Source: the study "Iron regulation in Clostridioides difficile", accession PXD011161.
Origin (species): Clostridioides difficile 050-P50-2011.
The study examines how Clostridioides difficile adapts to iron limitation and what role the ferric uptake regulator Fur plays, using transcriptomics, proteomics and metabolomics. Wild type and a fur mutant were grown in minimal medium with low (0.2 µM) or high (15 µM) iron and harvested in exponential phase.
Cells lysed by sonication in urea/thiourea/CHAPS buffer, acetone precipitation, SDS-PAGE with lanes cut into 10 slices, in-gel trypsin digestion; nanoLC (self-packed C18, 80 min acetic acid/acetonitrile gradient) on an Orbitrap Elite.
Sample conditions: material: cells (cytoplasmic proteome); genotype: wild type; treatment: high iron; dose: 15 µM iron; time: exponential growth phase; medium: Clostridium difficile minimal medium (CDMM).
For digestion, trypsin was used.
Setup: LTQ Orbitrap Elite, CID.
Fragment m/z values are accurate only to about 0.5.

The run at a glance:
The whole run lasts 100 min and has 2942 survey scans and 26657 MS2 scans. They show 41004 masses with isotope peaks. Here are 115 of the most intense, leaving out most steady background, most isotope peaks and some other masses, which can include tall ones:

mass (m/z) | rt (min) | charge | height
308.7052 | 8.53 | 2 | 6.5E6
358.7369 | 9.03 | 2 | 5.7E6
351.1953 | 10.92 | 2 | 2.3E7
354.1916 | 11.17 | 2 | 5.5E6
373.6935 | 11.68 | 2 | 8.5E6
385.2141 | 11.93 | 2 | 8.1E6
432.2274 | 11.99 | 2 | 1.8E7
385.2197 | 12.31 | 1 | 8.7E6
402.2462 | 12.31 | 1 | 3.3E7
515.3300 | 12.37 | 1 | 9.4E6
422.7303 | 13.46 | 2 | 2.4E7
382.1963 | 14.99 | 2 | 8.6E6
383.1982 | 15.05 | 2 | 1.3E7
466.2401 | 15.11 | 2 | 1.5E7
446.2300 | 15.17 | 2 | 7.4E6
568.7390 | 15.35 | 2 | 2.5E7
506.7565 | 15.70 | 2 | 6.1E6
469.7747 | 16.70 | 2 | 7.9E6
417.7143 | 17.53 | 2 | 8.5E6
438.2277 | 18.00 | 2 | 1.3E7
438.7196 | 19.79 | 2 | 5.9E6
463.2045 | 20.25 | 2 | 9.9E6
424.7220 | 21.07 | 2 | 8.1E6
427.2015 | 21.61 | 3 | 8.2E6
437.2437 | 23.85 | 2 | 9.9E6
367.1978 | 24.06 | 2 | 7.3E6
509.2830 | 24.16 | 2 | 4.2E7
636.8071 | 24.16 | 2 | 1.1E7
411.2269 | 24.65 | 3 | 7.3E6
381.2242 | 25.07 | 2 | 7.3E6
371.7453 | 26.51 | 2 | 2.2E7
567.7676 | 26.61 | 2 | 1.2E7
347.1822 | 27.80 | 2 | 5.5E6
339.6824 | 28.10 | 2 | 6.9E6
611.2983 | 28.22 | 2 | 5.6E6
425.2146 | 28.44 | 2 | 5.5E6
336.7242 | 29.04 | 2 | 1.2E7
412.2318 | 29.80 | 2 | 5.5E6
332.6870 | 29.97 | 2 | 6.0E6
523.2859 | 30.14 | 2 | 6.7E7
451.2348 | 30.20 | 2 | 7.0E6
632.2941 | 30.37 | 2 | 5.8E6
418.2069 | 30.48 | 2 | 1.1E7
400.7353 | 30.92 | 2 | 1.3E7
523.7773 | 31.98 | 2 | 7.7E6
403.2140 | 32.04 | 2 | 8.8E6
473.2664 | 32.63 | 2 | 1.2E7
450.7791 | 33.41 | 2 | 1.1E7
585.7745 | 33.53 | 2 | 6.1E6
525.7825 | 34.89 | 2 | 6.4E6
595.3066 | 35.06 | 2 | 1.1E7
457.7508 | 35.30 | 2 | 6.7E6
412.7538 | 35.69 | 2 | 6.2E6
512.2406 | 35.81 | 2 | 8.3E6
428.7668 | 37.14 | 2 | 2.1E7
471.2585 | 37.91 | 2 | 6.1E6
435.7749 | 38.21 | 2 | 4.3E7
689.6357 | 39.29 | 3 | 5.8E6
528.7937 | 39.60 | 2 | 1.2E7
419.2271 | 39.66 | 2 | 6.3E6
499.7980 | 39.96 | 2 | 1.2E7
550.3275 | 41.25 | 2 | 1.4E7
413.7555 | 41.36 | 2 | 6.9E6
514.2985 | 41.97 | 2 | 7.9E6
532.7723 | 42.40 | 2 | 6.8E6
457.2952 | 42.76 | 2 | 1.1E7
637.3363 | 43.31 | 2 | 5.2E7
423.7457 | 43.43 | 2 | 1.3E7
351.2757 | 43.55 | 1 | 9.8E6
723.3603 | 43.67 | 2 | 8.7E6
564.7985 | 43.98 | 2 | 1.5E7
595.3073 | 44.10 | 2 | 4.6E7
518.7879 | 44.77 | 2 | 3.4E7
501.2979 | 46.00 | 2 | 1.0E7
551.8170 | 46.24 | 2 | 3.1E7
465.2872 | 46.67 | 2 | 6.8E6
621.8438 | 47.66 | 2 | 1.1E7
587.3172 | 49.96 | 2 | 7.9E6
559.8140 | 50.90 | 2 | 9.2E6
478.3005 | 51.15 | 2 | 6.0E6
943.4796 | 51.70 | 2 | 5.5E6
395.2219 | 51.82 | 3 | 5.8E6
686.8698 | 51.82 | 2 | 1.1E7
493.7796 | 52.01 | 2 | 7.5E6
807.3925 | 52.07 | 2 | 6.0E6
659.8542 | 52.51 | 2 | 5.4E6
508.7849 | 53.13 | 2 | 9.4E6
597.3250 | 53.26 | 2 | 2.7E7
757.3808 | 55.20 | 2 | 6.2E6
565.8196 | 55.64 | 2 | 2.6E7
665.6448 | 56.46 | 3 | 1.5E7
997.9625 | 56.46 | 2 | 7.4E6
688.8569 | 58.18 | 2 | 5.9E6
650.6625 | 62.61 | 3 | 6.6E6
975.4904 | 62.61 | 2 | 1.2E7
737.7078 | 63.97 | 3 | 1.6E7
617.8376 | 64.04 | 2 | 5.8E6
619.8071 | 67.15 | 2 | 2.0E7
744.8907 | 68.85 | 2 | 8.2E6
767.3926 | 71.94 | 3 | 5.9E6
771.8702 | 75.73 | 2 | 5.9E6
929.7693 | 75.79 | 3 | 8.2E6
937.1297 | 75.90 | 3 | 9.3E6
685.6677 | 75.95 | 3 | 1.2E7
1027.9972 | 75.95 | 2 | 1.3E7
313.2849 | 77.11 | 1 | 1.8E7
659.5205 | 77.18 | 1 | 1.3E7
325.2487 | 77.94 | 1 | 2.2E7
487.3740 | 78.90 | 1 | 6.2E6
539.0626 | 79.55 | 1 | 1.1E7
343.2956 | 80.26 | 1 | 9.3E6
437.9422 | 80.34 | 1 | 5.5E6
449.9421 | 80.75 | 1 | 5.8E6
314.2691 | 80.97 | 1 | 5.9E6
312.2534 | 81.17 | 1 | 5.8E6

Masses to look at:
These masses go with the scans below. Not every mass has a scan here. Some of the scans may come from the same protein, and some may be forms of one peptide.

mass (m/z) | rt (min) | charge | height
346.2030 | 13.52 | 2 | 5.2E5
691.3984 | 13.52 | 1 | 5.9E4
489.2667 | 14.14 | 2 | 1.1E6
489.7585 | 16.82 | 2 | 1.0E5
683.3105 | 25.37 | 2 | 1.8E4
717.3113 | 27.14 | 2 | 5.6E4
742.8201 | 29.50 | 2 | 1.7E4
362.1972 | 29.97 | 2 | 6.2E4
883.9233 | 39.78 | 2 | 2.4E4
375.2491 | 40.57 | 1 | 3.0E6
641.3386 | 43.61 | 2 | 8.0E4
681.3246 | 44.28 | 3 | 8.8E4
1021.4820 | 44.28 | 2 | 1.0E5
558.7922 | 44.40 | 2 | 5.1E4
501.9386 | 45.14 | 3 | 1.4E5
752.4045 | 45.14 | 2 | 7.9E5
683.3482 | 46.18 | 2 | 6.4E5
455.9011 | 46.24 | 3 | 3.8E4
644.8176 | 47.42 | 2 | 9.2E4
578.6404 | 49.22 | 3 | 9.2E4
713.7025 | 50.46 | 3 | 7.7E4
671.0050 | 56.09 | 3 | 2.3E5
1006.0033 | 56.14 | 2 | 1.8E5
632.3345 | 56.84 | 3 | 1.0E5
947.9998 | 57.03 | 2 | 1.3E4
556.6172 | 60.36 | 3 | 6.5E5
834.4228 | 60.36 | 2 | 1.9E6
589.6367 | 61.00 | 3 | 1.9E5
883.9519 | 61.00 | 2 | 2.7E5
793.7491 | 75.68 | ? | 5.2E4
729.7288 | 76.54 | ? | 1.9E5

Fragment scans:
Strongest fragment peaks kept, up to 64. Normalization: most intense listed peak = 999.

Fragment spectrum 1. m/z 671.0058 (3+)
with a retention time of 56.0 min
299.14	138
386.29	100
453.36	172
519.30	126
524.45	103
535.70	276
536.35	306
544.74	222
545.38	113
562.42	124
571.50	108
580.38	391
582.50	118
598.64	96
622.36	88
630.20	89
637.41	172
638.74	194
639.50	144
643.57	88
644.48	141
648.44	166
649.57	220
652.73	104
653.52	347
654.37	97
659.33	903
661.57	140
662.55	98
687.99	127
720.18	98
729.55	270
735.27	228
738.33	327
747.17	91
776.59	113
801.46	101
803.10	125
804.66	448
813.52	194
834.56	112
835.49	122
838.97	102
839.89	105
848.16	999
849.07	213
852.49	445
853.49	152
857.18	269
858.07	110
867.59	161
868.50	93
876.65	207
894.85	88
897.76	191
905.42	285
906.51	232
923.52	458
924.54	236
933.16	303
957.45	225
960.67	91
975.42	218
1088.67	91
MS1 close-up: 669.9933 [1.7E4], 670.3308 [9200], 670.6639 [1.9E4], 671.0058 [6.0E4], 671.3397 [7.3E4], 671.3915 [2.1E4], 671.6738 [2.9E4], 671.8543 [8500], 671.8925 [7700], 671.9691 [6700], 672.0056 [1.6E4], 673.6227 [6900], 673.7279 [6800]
Rank 1: AGAVSGTGATDSIANTTFEIK
Confidence in the match: 0.99
Other possibilities: -
Source protein: Cell wall protein V (cwpV, B6EFG6)
Fragment ions:
- b4+, 299.14
- b5+, 386.29
- y4+, 536.35
- b13++, 544.74
- y10++, 562.42
- b14-H2O++, 571.50
- b14++, 580.38
- y5+, 637.41
- b16++, 687.99
- b17-H2O++, 729.55
- y6+ or b17++, 738.33
- b18-H2O++, 803.10
- y16++, 813.52
- y7-NH3+, 835.49
- y7+, 852.49
- y7+ 13C, 853.49
- y17++, 857.18
- b19-H2O++, 867.59
- b19++, 876.65
- y8+, 923.52
- y8+ 13C, 924.54
- b20++, 933.16
- b12-H2O+, 957.45
- b12+, 975.42

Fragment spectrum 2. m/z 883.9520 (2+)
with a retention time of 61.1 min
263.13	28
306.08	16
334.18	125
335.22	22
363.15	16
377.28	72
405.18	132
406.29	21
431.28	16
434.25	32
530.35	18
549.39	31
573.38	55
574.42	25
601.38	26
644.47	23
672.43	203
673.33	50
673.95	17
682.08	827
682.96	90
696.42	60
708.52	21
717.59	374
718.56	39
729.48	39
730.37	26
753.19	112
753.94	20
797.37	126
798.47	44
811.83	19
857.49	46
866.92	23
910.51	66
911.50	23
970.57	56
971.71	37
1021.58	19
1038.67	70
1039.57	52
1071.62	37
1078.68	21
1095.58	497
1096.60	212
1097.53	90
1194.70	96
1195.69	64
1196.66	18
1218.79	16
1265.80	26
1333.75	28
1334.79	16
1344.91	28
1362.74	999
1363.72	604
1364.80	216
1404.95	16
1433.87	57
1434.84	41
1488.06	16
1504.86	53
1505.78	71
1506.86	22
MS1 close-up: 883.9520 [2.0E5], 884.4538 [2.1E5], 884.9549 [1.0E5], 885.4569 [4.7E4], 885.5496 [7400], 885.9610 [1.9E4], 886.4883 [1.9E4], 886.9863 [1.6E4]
Rank 1: YVAAPAVGQLTFDATDK
Confidence in the match: 0.99
Other possibilities: -
Source protein: Cell wall protein V (cwpV, B6EFG6)
Fragment ions:
- b2+, 263.13
- b3+, 334.18
- y3+, 363.15
- a4+, 377.28
- b4+, 405.18
- b4+ 13C, 406.29
- y4+, 434.25
- y5+, 549.39
- b6+, 573.38
- b6+ 13C, 574.42
- a7+, 644.47
- b7+, 672.43
- b7+ 13C, 673.33
- y13++, 682.08
- y6+, 696.42
- y14++, 717.59
- b8+, 729.48
- y15++, 753.19
- y7+, 797.37
- y7+ 13C, 798.47
- b9+, 857.49
- y8+, 910.51
- y8+ 13C, 911.50
- b10+, 970.57
- b10+ 13C, 971.71
- y9-NH3+, 1021.58
- y9+, 1038.67
- y9+ 13C, 1039.57
- b11+, 1071.62
- y10+, 1095.58
- y10+ 13C, 1096.60
- y11+, 1194.70
- y11+ 13C, 1195.69
- b12+, 1218.79
- y12+, 1265.80
- b13+, 1333.75
- b13+ 13C, 1334.79
- y13+, 1362.74
- y13+ 13C, 1363.72
- y14+, 1433.87
- y14+ 13C, 1434.84
- y15+, 1504.86
- b15+, 1505.78
- b15+ 13C, 1506.86

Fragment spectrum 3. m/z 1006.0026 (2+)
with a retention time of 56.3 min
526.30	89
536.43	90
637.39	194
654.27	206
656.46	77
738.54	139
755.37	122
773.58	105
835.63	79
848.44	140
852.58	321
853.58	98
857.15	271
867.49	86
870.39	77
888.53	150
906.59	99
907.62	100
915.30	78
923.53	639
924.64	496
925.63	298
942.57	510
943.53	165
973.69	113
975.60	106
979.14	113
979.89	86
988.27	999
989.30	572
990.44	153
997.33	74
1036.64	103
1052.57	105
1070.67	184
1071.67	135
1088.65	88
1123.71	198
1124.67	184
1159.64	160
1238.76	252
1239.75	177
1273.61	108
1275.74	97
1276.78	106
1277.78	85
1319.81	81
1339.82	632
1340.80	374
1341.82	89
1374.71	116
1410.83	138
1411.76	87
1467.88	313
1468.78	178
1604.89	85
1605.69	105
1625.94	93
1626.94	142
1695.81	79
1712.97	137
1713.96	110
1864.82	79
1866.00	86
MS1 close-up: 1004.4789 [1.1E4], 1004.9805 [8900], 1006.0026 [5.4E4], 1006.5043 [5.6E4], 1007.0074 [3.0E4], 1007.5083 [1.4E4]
Same neutral mass as scan 1, at another charge and at about the same time. The peaks in common include scan 1's b12+, y4+, y5+, y7+, y8+ and y17++.
Rank 1: AGAVSGTGATDSIANTTFEIK
Confidence in the match: 0.99
Other possibilities: -
Source protein: Cell wall protein V (cwpV, B6EFG6)
Fragment ions:
- b7-H2O+, 526.30
- y4+, 536.43
- y5+, 637.39
- y6+, 738.54
- b10+, 773.58
- y7-NH3+, 835.63
- y7+, 852.58
- y7+ 13C, 853.58
- y17++, 857.15
- b11-H2O+, 870.39
- b11+, 888.53
- y8-NH3+ or y18++, 906.59
- y8+, 923.53
- b12+, 975.60
- p-H2O++, 997.33
- y9+, 1036.64
- b13-H2O+, 1070.67
- b13-H2O+ 13C, 1071.67
- b13+, 1088.65
- y10+, 1123.71
- b14+, 1159.64
- y11+, 1238.76
- y11+ 13C, 1239.75
- b15+, 1273.61
- y12+, 1339.82
- y12+ 13C, 1340.80
- b16+, 1374.71
- y13+, 1410.83
- y13+ 13C, 1411.76
- y14+, 1467.88
- y14+ 13C, 1468.78
- b18-H2O+, 1604.89
- y16+, 1625.94
- y17-NH3+, 1695.81
- y17+, 1712.97
- y17+ 13C, 1713.96
- b20+, 1864.82

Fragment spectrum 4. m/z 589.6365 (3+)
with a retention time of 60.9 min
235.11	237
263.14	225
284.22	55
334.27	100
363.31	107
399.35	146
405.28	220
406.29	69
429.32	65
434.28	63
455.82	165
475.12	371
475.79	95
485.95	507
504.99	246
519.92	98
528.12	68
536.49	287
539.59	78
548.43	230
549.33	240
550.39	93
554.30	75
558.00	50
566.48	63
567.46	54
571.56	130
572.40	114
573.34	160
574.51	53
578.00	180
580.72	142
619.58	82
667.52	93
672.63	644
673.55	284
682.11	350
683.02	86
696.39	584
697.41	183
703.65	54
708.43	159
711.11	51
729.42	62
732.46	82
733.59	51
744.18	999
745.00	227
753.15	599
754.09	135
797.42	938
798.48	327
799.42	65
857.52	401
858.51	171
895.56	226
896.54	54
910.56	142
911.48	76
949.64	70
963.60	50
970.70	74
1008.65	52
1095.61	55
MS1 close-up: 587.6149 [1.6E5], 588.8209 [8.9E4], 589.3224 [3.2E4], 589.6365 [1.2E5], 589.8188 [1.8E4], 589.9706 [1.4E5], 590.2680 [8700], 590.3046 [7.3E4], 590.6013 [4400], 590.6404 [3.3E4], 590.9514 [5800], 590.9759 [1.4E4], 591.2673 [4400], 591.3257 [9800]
Same neutral mass as scan 2, in a different charge state and at about the same time. Shared peaks include scan 2's y4+, y5+, y6+, y7+, y8+, y10+, y13++ and y15++.
Rank 1: YVAAPAVGQLTFDATDK
Confidence in the match: 0.99
Other possibilities: -
Source protein: Cell wall protein V (cwpV, B6EFG6)
Fragment ions:
- a2+, 235.11
- b2+, 263.14
- b3+, 334.27
- y3+, 363.31
- y7++, 399.35
- b4+, 405.28
- b4+ 13C, 406.29
- b9++, 429.32
- y4+, 434.28
- y8++, 455.82
- b10++, 485.95
- y9++, 519.92
- b11++, 536.49
- y10++, 548.43
- y5+, 549.33
- y5+ 13C, 550.39
- b6+, 573.34
- b6+ 13C, 574.51
- b13++, 667.52
- y13++, 682.11
- y6+, 696.39
- y6+ 13C, 697.41
- y14-H2O++, 708.43
- b8+, 729.42
- y15++, 753.15
- y7+, 797.42
- y7+ 13C, 798.48
- b9+, 857.52
- b9+ 13C, 858.51
- y8+, 910.56
- y8+ 13C, 911.48
- b10+, 970.70
- y10+, 1095.61

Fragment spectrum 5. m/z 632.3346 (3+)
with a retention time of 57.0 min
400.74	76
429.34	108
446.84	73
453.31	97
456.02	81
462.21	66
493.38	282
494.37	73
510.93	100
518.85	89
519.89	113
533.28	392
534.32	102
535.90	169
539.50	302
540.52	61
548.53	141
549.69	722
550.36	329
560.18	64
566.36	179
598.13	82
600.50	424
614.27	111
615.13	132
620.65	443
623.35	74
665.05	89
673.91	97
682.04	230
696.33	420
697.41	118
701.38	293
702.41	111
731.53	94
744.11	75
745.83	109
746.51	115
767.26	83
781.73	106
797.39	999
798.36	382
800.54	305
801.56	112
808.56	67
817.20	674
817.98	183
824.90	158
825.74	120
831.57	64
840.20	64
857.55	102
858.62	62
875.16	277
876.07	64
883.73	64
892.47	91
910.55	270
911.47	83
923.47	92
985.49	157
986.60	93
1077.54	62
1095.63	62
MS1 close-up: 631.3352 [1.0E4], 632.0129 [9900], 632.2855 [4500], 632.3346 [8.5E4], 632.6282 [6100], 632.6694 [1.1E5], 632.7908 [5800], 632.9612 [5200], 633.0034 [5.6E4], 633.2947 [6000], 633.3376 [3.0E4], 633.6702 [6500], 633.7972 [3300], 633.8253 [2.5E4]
Relative to scan 2, the neutral mass is about 128.09 Da heavier. The peaks in common include scan 2's y6+, y7+, y8+, y10+ and y13++. Shifted by that mass: scan 2's b3+ to 462.21 (b4+ here), b4+ to 533.28 (b5+ here), b6+ to 701.38 (b7+ here), b7+ to 800.54 (b8+ here), b8+ to 857.55 (b9+ here).
Rank 1: KYVAAPAVGQLTFDATDK
Confidence in the match: 0.99
Other possibilities: -
Source protein: Cell wall protein V (cwpV, B6EFG6)
Fragment ions:
- b8++, 400.74
- b9++, 429.34
- b4+, 462.21
- b10++, 493.38
- y9++, 519.89
- b5+, 533.28
- b5+ 13C, 534.32
- y10++, 548.53
- b11++, 549.69
- y11++, 598.13
- b12++, 600.50
- b13-H2O++, 665.05
- b13++, 673.91
- y13++, 682.04
- y6+, 696.33
- y6+ 13C, 697.41
- b7+, 701.38
- b7+ 13C, 702.41
- b14++, 731.53
- b15++, 767.26
- y7+, 797.39
- y7+ 13C, 798.36
- b8+, 800.54
- b8+ 13C, 801.56
- b16-H2O++, 808.56
- b16++, 817.20
- b9+, 857.55
- b9+ 13C, 858.62
- b17++ or y17-H2O++, 875.16
- y8-H2O+, 892.47
- y8+, 910.55
- y8+ 13C, 911.47
- b10+, 985.49
- b10+ 13C, 986.60
- y10-H2O+, 1077.54
- y10+, 1095.63

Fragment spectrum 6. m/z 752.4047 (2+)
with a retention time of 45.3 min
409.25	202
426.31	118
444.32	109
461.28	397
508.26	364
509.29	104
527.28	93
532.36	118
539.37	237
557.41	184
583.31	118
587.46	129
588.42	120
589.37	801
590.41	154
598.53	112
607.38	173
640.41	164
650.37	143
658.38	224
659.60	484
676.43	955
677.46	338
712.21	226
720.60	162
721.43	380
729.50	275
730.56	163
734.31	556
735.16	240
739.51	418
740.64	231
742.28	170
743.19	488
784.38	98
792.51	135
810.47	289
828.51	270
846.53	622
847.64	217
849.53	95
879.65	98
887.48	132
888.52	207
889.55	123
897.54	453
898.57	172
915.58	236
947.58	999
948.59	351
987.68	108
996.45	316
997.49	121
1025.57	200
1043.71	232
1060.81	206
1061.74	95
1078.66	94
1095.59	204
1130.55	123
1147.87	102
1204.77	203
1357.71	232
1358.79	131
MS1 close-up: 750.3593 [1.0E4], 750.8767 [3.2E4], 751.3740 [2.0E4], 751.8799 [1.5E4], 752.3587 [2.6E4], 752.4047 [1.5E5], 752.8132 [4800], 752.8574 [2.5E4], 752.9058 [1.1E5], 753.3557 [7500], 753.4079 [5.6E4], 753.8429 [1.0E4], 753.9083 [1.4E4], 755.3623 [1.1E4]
Rank 1: GEIGSLTVASGASQVK
Confidence in the match: 0.99
Other possibilities: -
Source protein: Cell wall protein V (cwpV, B6EFG6)
Fragment ions:
- b5-H2O+, 426.31
- b5+ or y4-NH3+, 444.32
- y4+, 461.28
- y5+, 532.36
- b6-H2O+, 539.37
- b6+, 557.41
- y6+, 589.37
- y6+ 13C, 590.41
- b7-H2O+, 640.41
- b7+, 658.38
- y14++, 659.60
- y7+, 676.43
- y7+ 13C, 677.46
- a8+ or y8-H2O+, 729.50
- b8-H2O+, 739.51
- b8-H2O+ 13C, 740.64
- p-H2O++, 743.19
- b9-H2O+, 810.47
- b9+, 828.51
- y9+, 846.53
- y9+ 13C, 847.64
- b10-H2O+, 897.54
- b10-H2O+ 13C, 898.57
- b10+, 915.58
- y10+, 947.58
- y10+ 13C, 948.59
- b12-H2O+, 1025.57
- b12+ or y11-NH3+, 1043.71
- b13+, 1130.55
- y13+, 1204.77
- b15+, 1357.71
- b15+ 13C, 1358.79

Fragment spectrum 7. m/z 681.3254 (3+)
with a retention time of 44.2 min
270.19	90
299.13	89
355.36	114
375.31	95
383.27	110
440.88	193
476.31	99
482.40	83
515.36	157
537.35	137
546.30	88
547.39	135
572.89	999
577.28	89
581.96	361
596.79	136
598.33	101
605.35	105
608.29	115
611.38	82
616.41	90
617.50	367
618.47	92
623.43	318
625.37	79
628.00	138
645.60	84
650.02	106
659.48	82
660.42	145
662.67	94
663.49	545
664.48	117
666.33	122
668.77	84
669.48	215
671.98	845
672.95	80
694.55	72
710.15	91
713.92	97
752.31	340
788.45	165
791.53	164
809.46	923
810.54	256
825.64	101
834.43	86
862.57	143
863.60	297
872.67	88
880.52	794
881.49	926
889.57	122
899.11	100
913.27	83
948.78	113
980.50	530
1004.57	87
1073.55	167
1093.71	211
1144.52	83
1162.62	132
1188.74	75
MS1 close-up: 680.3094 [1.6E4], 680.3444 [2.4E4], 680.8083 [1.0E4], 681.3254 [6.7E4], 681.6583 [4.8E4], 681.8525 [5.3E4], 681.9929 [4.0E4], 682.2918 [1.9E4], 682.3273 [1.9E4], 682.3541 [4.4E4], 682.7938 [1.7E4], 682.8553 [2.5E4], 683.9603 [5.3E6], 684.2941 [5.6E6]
Rank 1: AGAVSETTATDSAAN(+0.98)ATFEVK
Confidence in the match: 0.98
Other possibilities: -
Source protein: Cell wall protein V (cwpV, B6EFG6)
Fragment ions:
- y3+, 375.31
- y8++, 440.88
- y9++, 476.31
- b6+, 515.36
- b12-H2O++, 537.35
- b12++, 546.30
- b13-H2O++, 572.89
- y11++, 577.28
- b13++, 581.96
- b7-H2O+, 598.33
- y5-H2O+, 605.35
- b7+, 616.41
- b14++, 617.50
- y5+, 623.43
- y12++, 628.00
- y13++, 663.49
- y6+, 694.55
- y14++, 713.92
- b9+, 788.45
- y7+, 809.46
- y7+ 13C, 810.54
- b18-H2O++, 825.64
- b18++, 834.43
- y17++, 872.67
- y8+, 880.52
- b10+, 889.57
- b19++, 899.11
- b20++ or y19-H2O++, 948.78
- b11+, 1004.57
- b12-H2O+, 1073.55
- b13+, 1162.62

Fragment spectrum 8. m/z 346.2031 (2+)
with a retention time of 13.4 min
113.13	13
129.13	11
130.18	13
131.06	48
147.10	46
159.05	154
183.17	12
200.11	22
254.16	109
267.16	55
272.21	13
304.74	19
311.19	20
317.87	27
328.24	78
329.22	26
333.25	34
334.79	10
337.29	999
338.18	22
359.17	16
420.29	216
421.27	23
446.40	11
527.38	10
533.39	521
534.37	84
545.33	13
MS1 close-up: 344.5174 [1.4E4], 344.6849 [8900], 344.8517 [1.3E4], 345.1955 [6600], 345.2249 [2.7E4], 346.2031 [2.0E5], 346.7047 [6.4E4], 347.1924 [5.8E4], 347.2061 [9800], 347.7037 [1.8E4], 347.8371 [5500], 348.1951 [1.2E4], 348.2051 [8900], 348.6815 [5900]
Rank 1: GTISSVK
Confidence in the match: 0.99
Other possibilities: -
Source protein: Cell wall protein V (cwpV, B6EFG6)
Fragment ions:
- a2+, 131.06
- y1+, 147.10
- b2+, 159.05
- b3-H2O+, 254.16
- y5++, 267.16
- y6++, 317.87
- y3+, 333.25
- p-H2O++, 337.29
- y4+, 420.29
- y4+ 13C, 421.27
- y5+, 533.39
- y5+ 13C, 534.37
- b6+, 545.33

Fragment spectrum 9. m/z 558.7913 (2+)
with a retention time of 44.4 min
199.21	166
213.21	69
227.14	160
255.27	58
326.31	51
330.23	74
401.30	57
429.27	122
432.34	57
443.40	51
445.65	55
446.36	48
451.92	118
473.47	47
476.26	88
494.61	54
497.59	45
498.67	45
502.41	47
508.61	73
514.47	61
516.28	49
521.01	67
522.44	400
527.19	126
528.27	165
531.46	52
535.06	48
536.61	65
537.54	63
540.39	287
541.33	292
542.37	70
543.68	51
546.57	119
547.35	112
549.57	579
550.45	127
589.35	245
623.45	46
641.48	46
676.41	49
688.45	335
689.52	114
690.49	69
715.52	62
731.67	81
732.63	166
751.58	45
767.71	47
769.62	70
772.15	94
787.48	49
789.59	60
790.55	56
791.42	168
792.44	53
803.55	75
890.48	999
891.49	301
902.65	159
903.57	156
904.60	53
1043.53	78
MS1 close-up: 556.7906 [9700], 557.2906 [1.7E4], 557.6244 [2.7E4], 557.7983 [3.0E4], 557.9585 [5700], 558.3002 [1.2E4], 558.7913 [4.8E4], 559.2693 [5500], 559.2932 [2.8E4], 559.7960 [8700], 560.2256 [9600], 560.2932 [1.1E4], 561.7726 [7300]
Rank 1: VDDVVIDDVK
Confidence in the match: 0.98
Other possibilities: -
Source protein: Cell wall protein V (cwpV, B6EFG6)
Fragment ions:
- b3+, 330.23
- a4+, 401.30
- b4+, 429.27
- y8++, 451.92
- y4+, 476.26
- b5+, 528.27
- p-H2O++, 549.57
- y5+, 589.35
- b6-H2O+, 623.45
- b6+, 641.48
- y6+, 688.45
- y6+ 13C, 689.52
- y7+, 787.48
- y8+, 902.65

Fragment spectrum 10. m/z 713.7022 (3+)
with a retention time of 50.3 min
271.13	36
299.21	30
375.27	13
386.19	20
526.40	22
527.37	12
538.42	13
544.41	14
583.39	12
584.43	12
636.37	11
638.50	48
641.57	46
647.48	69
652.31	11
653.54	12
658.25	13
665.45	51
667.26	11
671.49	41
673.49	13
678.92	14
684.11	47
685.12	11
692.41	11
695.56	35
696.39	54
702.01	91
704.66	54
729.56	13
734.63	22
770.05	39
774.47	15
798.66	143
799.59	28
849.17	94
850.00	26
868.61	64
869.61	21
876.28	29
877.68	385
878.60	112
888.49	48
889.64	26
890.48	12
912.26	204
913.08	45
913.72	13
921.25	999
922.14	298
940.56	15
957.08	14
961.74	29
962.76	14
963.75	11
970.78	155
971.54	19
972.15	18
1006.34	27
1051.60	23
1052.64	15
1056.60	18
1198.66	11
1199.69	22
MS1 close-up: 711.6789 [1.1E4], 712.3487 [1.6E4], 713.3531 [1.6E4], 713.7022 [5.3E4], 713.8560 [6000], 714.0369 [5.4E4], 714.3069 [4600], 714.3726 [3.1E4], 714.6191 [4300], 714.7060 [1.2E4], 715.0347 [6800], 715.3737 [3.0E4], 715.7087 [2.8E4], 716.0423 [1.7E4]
Compared with scan 1, the neutral mass is about 128.09 Da heavier. The peaks in common include that scan's b4+. Moved by the same mass, divided by the ion's charge: scan 1's y8+ to 1051.60 (y9+ here), y16++ to 877.68 (y17++ here), y17++ to 921.25 (y18++ here).
Rank 1: AGAVSGTGATDSIANTTFEIKK
Confidence in the match: 0.99
Other possibilities: -
Source protein: Cell wall protein V (cwpV, B6EFG6)
Fragment ions:
- a4+, 271.13
- b4+, 299.21
- y13++, 734.63
- y14++, 770.05
- y15++, 798.66
- y16++, 849.17
- y17++, 877.68
- b11+, 888.49
- b11+ 13C, 889.64
- y18-H2O++, 912.26
- y18++, 921.25
- y19++, 970.78
- y20++, 1006.34
- y9+, 1051.60
- y9+ 13C, 1052.64

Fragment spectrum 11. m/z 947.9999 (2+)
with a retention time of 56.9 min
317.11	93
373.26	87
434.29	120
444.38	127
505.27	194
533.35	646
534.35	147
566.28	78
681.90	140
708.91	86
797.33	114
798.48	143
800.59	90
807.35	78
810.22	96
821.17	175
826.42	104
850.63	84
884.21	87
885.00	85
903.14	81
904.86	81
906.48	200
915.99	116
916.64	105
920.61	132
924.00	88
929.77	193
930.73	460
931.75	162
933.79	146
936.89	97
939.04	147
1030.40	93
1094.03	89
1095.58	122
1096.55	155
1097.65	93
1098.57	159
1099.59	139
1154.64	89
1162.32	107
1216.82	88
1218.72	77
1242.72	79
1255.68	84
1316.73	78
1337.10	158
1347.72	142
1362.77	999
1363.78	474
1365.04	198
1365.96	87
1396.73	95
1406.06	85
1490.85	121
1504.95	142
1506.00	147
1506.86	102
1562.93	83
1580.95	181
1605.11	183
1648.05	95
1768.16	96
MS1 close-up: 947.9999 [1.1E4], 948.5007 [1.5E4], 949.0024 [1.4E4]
The same neutral mass as scan 5, in a different charge state and at about the same time. Recurring here: scan 5's b5+, b8+, y7+, y10+ and y13++.
Rank 1: KYVAAPAVGQLTFDATDK
Confidence in the match: 0.90
Other possibilities: -
Source protein: Cell wall protein V (cwpV, B6EFG6)
Fragment ions:
- b3-H2O+, 373.26
- y4+, 434.29
- b4-H2O+, 444.38
- a5+, 505.27
- b5+, 533.35
- b5+ 13C, 534.35
- y13++, 681.90
- y7+, 797.33
- b8+, 800.59
- y17++, 884.21
- p-H2O++, 939.04
- y10+, 1095.58
- b11+, 1098.57
- b11+ 13C, 1099.59
- y13+, 1362.77
- y13+ 13C, 1363.78
- y15+, 1504.95
- y15+ 13C, 1506.00

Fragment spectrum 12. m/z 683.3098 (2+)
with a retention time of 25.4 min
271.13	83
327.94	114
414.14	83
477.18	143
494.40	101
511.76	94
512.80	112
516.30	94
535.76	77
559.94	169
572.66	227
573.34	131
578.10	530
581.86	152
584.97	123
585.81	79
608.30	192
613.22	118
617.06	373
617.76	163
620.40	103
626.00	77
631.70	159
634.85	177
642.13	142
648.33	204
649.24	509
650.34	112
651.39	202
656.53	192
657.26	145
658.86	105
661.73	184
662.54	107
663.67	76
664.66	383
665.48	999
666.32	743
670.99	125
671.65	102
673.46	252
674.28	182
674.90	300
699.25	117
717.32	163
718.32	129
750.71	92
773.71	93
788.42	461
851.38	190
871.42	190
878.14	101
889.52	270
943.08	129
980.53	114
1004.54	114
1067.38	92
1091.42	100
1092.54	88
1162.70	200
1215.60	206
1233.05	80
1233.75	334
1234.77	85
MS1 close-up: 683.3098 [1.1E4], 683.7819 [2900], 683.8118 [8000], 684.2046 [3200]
Relative to scan 7, this peptide measures about 676.35 Da lighter. Recurring here: that scan's b9+, b10+, b11+ and b13+.
Rank 1: AGAVSETTATDSAAN
Confidence in the match: 0.99
Other possibilities: -
Source protein: Cell wall protein V (cwpV, B6EFG6)
Fragment ions:
- a4+, 271.13
- y5+, 477.18
- y6+, 578.10
- y7+, 649.24
- y7+ 13C, 650.34
- b8+, 717.32
- b9+, 788.42
- y9+, 851.38
- b10-H2O+, 871.42
- b10+, 889.52
- y10+, 980.53
- b11+, 1004.54
- y11+, 1067.38
- b12+, 1091.42
- b13+, 1162.70
- b14-H2O+, 1215.60
- b14+, 1233.75
- b14+ 13C, 1234.77

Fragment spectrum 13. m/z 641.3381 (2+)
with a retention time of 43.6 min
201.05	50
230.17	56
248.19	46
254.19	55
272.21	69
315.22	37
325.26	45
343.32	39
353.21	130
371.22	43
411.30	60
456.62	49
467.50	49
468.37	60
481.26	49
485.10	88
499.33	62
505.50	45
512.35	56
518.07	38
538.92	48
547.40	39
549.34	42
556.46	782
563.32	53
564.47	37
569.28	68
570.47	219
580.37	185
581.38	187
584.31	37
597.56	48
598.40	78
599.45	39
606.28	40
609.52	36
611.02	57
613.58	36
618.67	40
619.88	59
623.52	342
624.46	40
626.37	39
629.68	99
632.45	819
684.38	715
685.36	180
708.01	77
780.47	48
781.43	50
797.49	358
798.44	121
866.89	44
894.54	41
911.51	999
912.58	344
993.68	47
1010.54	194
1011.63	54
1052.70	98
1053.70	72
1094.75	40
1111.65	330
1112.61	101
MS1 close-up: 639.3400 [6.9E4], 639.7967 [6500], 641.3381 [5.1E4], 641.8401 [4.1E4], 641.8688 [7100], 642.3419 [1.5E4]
Rank 1: AVTVNLN(+0.98)GTYTK
Confidence in the match: 0.95
Other possibilities: -
Source protein: Cell wall protein V (cwpV, B6EFG6)
Fragment ions:
- y2-H2O+, 230.17
- y2+, 248.19
- b3-H2O+, 254.19
- b3+, 272.21
- a4+, 343.32
- b4-H2O+, 353.21
- b4+, 371.22
- y3+, 411.30
- b5-NH3+, 468.37
- y4+, 512.35
- y10++, 556.46
- y5+, 569.28
- a6+, 570.47
- b6-H2O+, 580.37
- b6-NH3+, 581.38
- b6+, 598.40
- b6+ 13C, 599.45
- p-H2O++, 632.45
- y6+, 684.38
- y6+ 13C, 685.36
- y7-NH3+, 780.47
- y7+, 797.49
- y7+ 13C, 798.44
- y8-NH3+, 894.54
- y8+, 911.51
- y8+ 13C, 912.58
- y9+, 1010.54
- y9+ 13C, 1011.63
- y10+, 1111.65
- y10+ 13C, 1112.61

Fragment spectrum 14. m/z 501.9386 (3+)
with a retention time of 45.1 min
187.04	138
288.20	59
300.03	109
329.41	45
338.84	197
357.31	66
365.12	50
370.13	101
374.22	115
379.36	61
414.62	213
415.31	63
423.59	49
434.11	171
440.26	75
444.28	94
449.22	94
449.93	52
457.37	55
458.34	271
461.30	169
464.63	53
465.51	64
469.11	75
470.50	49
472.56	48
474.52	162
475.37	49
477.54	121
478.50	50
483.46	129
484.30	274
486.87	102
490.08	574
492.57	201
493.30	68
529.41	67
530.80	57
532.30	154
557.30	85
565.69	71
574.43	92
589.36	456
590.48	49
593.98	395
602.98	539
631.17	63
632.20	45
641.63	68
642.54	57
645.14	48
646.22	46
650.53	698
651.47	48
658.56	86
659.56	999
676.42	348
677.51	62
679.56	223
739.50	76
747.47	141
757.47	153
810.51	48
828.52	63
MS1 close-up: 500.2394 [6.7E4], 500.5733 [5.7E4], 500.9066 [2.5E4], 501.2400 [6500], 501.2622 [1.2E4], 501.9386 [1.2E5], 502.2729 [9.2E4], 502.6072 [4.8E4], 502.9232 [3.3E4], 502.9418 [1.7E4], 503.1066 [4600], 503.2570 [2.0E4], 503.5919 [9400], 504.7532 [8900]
Same neutral mass as scan 6, in a different charge state and at about the same time. Recurring here: scan 6's b6+, b9+, y4+, y5+, y6+, y7+ and y14++.
Rank 1: GEIGSLTVASGASQVK
Confidence in the match: 0.99
Other possibilities: -
Source protein: Cell wall protein V (cwpV, B6EFG6)
Fragment ions:
- b2+, 187.04
- y7++, 338.84
- y3+, 374.22
- b8++, 379.36
- b5+, 444.28
- b10-H2O++, 449.22
- b10++, 458.34
- y4+, 461.30
- y10++, 474.52
- b11++, 486.87
- y11++, 530.80
- y5+, 532.30
- b6+, 557.30
- y12++, 574.43
- y6+, 589.36
- y6+ 13C, 590.48
- y13-H2O++, 593.98
- y13++, 602.98
- y14-H2O++, 650.53
- y14++, 659.56
- y7+, 676.42
- y7+ 13C, 677.51
- b15++, 679.56
- y8+, 747.47
- b8+, 757.47
- b9+, 828.52

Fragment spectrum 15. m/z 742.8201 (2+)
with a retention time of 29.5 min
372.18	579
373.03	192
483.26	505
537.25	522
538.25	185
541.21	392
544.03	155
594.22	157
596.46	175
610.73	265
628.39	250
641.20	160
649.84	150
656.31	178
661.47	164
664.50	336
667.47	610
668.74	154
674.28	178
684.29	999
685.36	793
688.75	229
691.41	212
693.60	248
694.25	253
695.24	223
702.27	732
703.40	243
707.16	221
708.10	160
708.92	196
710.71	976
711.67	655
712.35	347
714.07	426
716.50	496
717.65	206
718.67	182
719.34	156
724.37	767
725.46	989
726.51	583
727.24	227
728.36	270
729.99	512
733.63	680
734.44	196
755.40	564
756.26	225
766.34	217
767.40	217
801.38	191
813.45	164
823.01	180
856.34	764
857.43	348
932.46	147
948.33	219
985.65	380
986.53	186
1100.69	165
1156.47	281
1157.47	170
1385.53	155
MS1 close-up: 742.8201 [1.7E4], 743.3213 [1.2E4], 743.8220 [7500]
Rank 1: VGGN(+0.98)GNETAFNEM(+15.99)K
Confidence in the match: 0.65
Other possibilities: VGGNGN(+0.98)ETAFNEM(+15.99)K (0.30)
Positional isomers that this scan does not fully resolve.
Source protein: Cell wall protein V (cwpV, B6EFG6)
Fragment ions, taking the likeliest candidate:
- b6-NH3+, 483.26
- y4+, 537.25
- y4+ 13C, 538.25
- y5+, 684.29
- p-H2O++, 733.63
- y6+, 755.40
- y6+ 13C, 756.26
- b9+, 801.38
- y7+, 856.34
- y7+ 13C, 857.43
- b10+, 948.33
- y10+, 1156.47
- y10+ 13C, 1157.47
- y13+, 1385.53

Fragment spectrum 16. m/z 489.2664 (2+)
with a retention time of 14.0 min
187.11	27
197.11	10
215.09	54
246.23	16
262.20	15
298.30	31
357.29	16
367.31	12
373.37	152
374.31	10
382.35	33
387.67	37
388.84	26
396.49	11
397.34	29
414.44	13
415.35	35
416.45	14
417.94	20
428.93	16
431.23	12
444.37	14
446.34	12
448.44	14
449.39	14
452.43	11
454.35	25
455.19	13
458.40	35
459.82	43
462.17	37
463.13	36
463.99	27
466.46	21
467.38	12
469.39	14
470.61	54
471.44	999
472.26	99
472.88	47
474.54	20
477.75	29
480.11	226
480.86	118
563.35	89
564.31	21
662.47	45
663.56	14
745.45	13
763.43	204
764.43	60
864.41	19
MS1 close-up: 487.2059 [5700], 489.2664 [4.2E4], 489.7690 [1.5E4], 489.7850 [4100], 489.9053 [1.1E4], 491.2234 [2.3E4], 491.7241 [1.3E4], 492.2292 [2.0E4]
Rank 1: ITTVTNNSK
Confidence in the match: 0.99
Other possibilities: -
Source protein: Cell wall protein V (cwpV, B6EFG6)
Fragment ions:
- a2+, 187.11
- b2+, 215.09
- b3-H2O+, 298.30
- y7-H2O++, 373.37
- y7++, 382.35
- b4-H2O+, 397.34
- b4+, 415.35
- y4+, 462.17
- p-H2O++, 480.11
- y5+, 563.35
- y5+ 13C, 564.31
- y6+, 662.47
- y6+ 13C, 663.56
- y7+, 763.43
- y7+ 13C, 764.43

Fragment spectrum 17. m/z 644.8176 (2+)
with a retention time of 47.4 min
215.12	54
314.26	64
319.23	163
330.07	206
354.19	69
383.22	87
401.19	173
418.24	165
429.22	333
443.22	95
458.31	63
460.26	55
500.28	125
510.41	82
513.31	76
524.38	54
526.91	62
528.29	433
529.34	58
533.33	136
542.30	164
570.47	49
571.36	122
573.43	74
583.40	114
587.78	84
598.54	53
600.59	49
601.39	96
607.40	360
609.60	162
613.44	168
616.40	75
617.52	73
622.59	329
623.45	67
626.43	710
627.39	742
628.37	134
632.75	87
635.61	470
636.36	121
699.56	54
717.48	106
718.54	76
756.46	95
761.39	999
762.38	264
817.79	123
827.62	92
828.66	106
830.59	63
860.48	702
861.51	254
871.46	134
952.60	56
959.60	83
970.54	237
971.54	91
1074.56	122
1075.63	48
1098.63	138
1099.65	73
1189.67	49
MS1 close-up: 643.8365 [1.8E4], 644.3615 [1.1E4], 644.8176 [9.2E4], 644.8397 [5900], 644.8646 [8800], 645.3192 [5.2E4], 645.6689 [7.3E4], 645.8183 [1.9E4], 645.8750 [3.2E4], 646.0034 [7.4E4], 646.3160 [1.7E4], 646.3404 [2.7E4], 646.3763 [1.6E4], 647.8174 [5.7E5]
Relative to scan 9, this peptide measures about 172.05 Da heavier. The peaks in common include scan 9's b3+, b4+ and b5+. Shifted by that mass: scan 9's y5+ to 761.39 (y7+ here), y6+ to 860.48 (y8+ here), y7+ to 959.60 (y9+ here), y8+ to 1074.56 (y10+ here).
Rank 1: VDDVVIDDVKDG
Confidence in the match: 0.99
Other possibilities: -
Source protein: Cell wall protein V (cwpV, B6EFG6)
Fragment ions:
- b2+, 215.12
- y3+, 319.23
- b3+, 330.07
- a4+ or y4-NH3+, 401.19
- y4+, 418.24
- b4+, 429.22
- a5+, 500.28
- b5-H2O+, 510.41
- b5+, 528.29
- b5+ 13C, 529.34
- y5+, 533.33
- b11++, 607.40
- a6+, 613.44
- p-H2O++, 635.61
- b7+, 756.46
- y7+, 761.39
- y7+ 13C, 762.38
- y8+, 860.48
- y8+ 13C, 861.51
- b8+, 871.46
- b9-H2O+, 952.60
- y9+, 959.60
- b9+, 970.54
- b9+ 13C, 971.54
- y10+, 1074.56
- y10+ 13C, 1075.63
- b10+, 1098.63
- b10+ 13C, 1099.65
- y11+, 1189.67

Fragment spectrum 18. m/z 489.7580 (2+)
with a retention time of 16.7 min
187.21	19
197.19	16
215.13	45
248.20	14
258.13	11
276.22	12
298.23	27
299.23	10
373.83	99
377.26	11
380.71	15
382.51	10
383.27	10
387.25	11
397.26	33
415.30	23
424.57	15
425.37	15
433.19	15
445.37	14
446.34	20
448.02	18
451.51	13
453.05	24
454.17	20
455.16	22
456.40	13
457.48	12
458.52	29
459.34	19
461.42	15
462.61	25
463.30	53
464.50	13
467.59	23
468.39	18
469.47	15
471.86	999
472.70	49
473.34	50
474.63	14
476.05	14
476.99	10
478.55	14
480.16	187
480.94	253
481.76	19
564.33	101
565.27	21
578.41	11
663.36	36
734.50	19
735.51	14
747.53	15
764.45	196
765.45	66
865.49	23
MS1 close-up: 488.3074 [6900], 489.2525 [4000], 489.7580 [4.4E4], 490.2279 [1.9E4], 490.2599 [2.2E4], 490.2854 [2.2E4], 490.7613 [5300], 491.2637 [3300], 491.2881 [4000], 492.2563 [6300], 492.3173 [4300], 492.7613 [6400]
Rank 1: ITTVTN(+0.98)NSK
Confidence in the match: 0.55
Other possibilities: ITTVTNN(+0.98)SK (0.40)
Positional isomers that this scan does not fully resolve.
Source protein: Cell wall protein V (cwpV, B6EFG6)
Fragment ions, taking the likeliest candidate:
- b2+, 215.13
- b3-H2O+, 298.23
- y7-H2O++, 373.83
- b4-H2O+, 397.26
- b4+, 415.30
- y4-NH3+, 446.34
- y4+, 463.30
- y4+ 13C, 464.50
- p-H2O++, 480.94
- y5+, 564.33
- y5+ 13C, 565.27
- y6+, 663.36
- y7+, 764.45
- y7+ 13C, 765.45
- y8+, 865.49

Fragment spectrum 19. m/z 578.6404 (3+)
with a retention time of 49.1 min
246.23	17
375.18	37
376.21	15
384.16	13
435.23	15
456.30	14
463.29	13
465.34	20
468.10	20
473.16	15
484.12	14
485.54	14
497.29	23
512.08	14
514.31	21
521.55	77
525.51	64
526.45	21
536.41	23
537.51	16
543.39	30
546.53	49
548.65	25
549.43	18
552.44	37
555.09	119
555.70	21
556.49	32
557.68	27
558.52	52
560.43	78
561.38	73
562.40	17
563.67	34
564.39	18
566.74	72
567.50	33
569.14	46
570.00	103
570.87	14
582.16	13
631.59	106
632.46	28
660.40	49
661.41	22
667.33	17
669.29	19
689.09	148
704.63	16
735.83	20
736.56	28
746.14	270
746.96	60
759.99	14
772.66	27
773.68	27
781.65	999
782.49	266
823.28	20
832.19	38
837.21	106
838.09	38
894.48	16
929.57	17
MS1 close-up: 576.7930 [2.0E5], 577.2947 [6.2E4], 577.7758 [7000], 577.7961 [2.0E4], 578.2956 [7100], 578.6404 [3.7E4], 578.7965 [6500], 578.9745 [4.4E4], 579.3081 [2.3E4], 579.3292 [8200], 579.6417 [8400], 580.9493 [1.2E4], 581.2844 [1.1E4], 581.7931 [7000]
Rank 1: ATANDVINFKPTSEVK
Confidence in the match: 0.99
Other possibilities: -
Source protein: Cell wall protein V (cwpV, B6EFG6)
Fragment ions:
- y3+, 375.18
- y9++, 525.51
- y15+++ or b6-NH3+, 555.09
- y11++, 631.59
- y6+, 660.40
- y6+ 13C, 661.41
- y12++, 689.09
- y13++, 746.14
- y14++, 781.65
- y15++, 832.19

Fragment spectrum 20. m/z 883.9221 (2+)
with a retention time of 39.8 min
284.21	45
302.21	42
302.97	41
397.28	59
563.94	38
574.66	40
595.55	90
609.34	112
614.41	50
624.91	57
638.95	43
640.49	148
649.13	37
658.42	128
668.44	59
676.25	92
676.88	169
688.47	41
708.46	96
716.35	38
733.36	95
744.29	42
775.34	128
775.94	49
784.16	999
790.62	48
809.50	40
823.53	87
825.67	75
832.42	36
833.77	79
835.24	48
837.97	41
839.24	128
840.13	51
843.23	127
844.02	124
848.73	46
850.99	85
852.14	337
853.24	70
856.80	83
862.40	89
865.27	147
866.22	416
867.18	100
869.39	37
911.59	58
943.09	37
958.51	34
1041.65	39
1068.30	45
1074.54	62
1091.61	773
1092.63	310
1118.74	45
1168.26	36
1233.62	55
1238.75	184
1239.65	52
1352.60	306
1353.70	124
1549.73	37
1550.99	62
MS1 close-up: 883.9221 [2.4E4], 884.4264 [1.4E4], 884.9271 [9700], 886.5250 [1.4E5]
Rank 1: TVTINM(+15.99)PNGDVNNYAK
Confidence in the match: 0.99
Other possibilities: -
Source protein: Cell wall protein V (cwpV, B6EFG6)
Fragment ions:
- b3-H2O+, 284.21
- b3+, 302.21
- b4-H2O+, 397.28
- y5+, 609.34
- b6-H2O+, 658.42
- y12++, 676.88
- y6+, 708.46
- y13++, 733.36
- y14++, 784.16
- y7+, 823.53
- y8-H2O+, 862.40
- b10-H2O+, 1041.65
- y10-NH3+, 1074.54
- y10+, 1091.61
- y10+ 13C, 1092.63
- y11+, 1238.75
- y11+ 13C, 1239.65
- y12+, 1352.60
- y12+ 13C, 1353.70

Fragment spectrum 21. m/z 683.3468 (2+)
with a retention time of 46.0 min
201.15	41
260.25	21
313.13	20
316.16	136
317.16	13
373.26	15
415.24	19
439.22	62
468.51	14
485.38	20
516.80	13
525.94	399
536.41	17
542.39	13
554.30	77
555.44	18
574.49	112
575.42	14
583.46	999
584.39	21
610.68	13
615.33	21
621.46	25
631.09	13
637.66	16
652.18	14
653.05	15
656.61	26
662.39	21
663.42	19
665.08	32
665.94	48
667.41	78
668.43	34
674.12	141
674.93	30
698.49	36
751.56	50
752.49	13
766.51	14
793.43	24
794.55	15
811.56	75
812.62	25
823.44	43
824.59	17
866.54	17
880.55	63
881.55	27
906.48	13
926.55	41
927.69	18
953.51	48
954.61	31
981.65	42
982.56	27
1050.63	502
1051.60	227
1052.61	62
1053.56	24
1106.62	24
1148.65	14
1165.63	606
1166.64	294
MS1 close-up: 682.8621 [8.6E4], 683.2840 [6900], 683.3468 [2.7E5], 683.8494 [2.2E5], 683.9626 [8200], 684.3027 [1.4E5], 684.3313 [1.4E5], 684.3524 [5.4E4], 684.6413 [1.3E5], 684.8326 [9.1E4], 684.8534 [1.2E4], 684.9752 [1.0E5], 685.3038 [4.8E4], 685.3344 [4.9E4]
Rank 1: TVDPSDNTYILK
Confidence in the match: 0.99
Other possibilities: -
Source protein: Cell wall protein V (cwpV, B6EFG6)
Fragment ions:
- b2+, 201.15
- y2+, 260.25
- b3+, 316.16
- y9++, 525.94
- y4+, 536.41
- y10-H2O++, 574.49
- y10++, 583.46
- b6+, 615.33
- p-H2O++, 674.12
- y6+, 751.56
- y6+ 13C, 752.49
- y8+, 953.51
- y8+ 13C, 954.61
- y9+, 1050.63
- y9+ 13C, 1051.60
- b10+, 1106.62
- y10+, 1165.63
- y10+ 13C, 1166.64

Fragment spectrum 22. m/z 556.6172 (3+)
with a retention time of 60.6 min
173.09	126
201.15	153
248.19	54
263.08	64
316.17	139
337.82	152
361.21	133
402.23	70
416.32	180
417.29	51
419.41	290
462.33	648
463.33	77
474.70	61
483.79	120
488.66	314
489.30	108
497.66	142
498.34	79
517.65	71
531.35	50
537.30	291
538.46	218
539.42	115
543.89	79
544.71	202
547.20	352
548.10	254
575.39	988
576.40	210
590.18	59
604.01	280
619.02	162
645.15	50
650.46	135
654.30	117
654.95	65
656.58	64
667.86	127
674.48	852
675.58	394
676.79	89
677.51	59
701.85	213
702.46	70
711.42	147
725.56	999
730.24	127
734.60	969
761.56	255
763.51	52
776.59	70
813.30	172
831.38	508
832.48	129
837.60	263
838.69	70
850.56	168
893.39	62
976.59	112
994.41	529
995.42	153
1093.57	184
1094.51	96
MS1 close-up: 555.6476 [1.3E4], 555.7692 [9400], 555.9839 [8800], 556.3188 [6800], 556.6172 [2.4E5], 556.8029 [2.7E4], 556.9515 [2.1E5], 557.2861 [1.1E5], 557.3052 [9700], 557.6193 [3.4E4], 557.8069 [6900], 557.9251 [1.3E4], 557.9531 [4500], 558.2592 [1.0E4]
Rank 1: TVDPSDDTYVLTLTK
Confidence in the match: 0.99
Other possibilities: -
Source protein: Cell wall protein V (cwpV, B6EFG6)
Fragment ions:
- a2+, 173.09
- b2+, 201.15
- y2+, 248.19
- b3+, 316.17
- y6++, 337.82
- y3+, 361.21
- b8++, 416.32
- y7++, 419.41
- y4+, 462.33
- y4+ 13C, 463.33
- b9-H2O++, 488.66
- b9++, 497.66
- b10++, 547.20
- y5+, 575.39
- y5+ 13C, 576.40
- b11++, 604.01
- b12++, 654.30
- y6-H2O+, 656.58
- y12-H2O++, 667.86
- y6+, 674.48
- y6+ 13C, 675.58
- b13-H2O++, 701.85
- y13-H2O++, 725.56
- b7+, 730.24
- y13++, 734.60
- b14++, 761.56
- b8+, 831.38
- b8+ 13C, 832.48
- y7+, 837.60
- y7+ 13C, 838.69
- b9+, 994.41
- b9+ 13C, 995.42
- b10+, 1093.57
- b10+ 13C, 1094.51

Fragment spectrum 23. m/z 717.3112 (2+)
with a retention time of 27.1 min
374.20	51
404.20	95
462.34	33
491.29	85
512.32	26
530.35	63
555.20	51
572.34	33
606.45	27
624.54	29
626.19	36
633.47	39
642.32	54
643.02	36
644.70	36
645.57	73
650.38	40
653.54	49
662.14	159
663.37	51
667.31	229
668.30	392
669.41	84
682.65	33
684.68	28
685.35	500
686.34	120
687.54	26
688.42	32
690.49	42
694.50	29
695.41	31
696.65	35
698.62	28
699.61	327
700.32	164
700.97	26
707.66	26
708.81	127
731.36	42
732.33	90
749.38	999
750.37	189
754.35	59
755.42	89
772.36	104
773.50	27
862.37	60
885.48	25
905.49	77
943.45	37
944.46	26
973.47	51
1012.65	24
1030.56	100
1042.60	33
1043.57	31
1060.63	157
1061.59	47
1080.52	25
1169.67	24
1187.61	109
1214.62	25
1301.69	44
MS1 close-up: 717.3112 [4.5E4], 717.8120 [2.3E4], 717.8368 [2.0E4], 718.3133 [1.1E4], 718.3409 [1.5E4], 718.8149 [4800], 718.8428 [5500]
Rank 1: GDNSPTISGNSPSSN
Confidence in the match: 0.99
Other possibilities: -
Source protein: Cell wall protein V (cwpV, B6EFG6)
Fragment ions:
- b4+, 374.20
- y4+, 404.20
- y5+, 491.29
- b6-NH3+, 555.20
- b6+, 572.34
- y7+, 662.14
- b7-H2O+, 667.31
- b7-NH3+, 668.30
- b7-NH3+ 13C, 669.41
- b7+, 685.35
- b7+ 13C, 686.34
- y8-H2O+, 731.36
- y8-NH3+, 732.33
- y8+, 749.38
- y8+ 13C, 750.37
- b8-H2O+, 754.35
- b8-NH3+, 755.42
- b8+, 772.36
- b8+ 13C, 773.50
- y9+, 862.37
- b10+, 943.45
- b10+ 13C, 944.46
- b11+, 1030.56
- y11-H2O+, 1042.60
- y11+, 1060.63
- y11+ 13C, 1061.59
- b13+, 1214.62
- b14+, 1301.69

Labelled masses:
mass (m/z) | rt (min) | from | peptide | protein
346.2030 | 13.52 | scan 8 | GTISSVK | cwpV
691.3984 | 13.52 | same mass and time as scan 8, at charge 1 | GTISSVK | cwpV
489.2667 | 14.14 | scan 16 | ITTVTNNSK | cwpV
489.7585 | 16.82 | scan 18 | ITTVTN(+0.98)NSK (site uncertain) | cwpV
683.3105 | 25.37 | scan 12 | AGAVSETTATDSAAN | cwpV
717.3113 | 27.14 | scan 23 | GDNSPTISGNSPSSN | cwpV
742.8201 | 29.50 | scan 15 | VGGN(+0.98)GNETAFNEM(+15.99)K (site uncertain) | cwpV
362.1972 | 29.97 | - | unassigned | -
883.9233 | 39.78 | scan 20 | TVTINM(+15.99)PNGDVNNYAK | cwpV
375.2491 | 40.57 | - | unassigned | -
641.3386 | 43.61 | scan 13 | AVTVNLN(+0.98)GTYTK | cwpV
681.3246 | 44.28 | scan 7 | AGAVSETTATDSAAN(+0.98)ATFEVK | cwpV
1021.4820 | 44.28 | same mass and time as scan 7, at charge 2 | AGAVSETTATDSAAN(+0.98)ATFEVK | cwpV
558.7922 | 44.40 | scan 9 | VDDVVIDDVK | cwpV
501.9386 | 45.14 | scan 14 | GEIGSLTVASGASQVK | cwpV
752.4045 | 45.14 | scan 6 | GEIGSLTVASGASQVK | cwpV
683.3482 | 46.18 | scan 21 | TVDPSDNTYILK | cwpV
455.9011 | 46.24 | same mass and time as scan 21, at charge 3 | TVDPSDNTYILK | cwpV
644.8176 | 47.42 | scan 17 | VDDVVIDDVKDG | cwpV
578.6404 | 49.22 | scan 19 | ATANDVINFKPTSEVK | cwpV
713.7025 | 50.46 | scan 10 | AGAVSGTGATDSIANTTFEIKK | cwpV
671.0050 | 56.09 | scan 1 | AGAVSGTGATDSIANTTFEIK | cwpV
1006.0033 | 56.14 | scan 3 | AGAVSGTGATDSIANTTFEIK | cwpV
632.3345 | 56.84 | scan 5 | KYVAAPAVGQLTFDATDK | cwpV
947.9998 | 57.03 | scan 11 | KYVAAPAVGQLTFDATDK | cwpV
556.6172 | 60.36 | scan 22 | TVDPSDDTYVLTLTK | cwpV
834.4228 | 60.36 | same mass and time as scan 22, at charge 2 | TVDPSDDTYVLTLTK | cwpV
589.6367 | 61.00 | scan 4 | YVAAPAVGQLTFDATDK | cwpV
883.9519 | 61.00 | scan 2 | YVAAPAVGQLTFDATDK | cwpV
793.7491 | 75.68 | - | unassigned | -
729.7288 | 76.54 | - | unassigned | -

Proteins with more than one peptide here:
- Scans 1, 2, 3, 4, 5, 6, 7, 8, 9, 10, 11, 12, 13, 14, 15, 16, 17, 18, 19, 20, 21, 22 and 23: 18 peptides of Cell wall protein V (cwpV, B6EFG6). These scans cover residues 312-325, 348-363, 373-412, 439-454, 461-469, 477-498, 542-553, 615-653, 663-677 and 736-756 of its 1021 residues.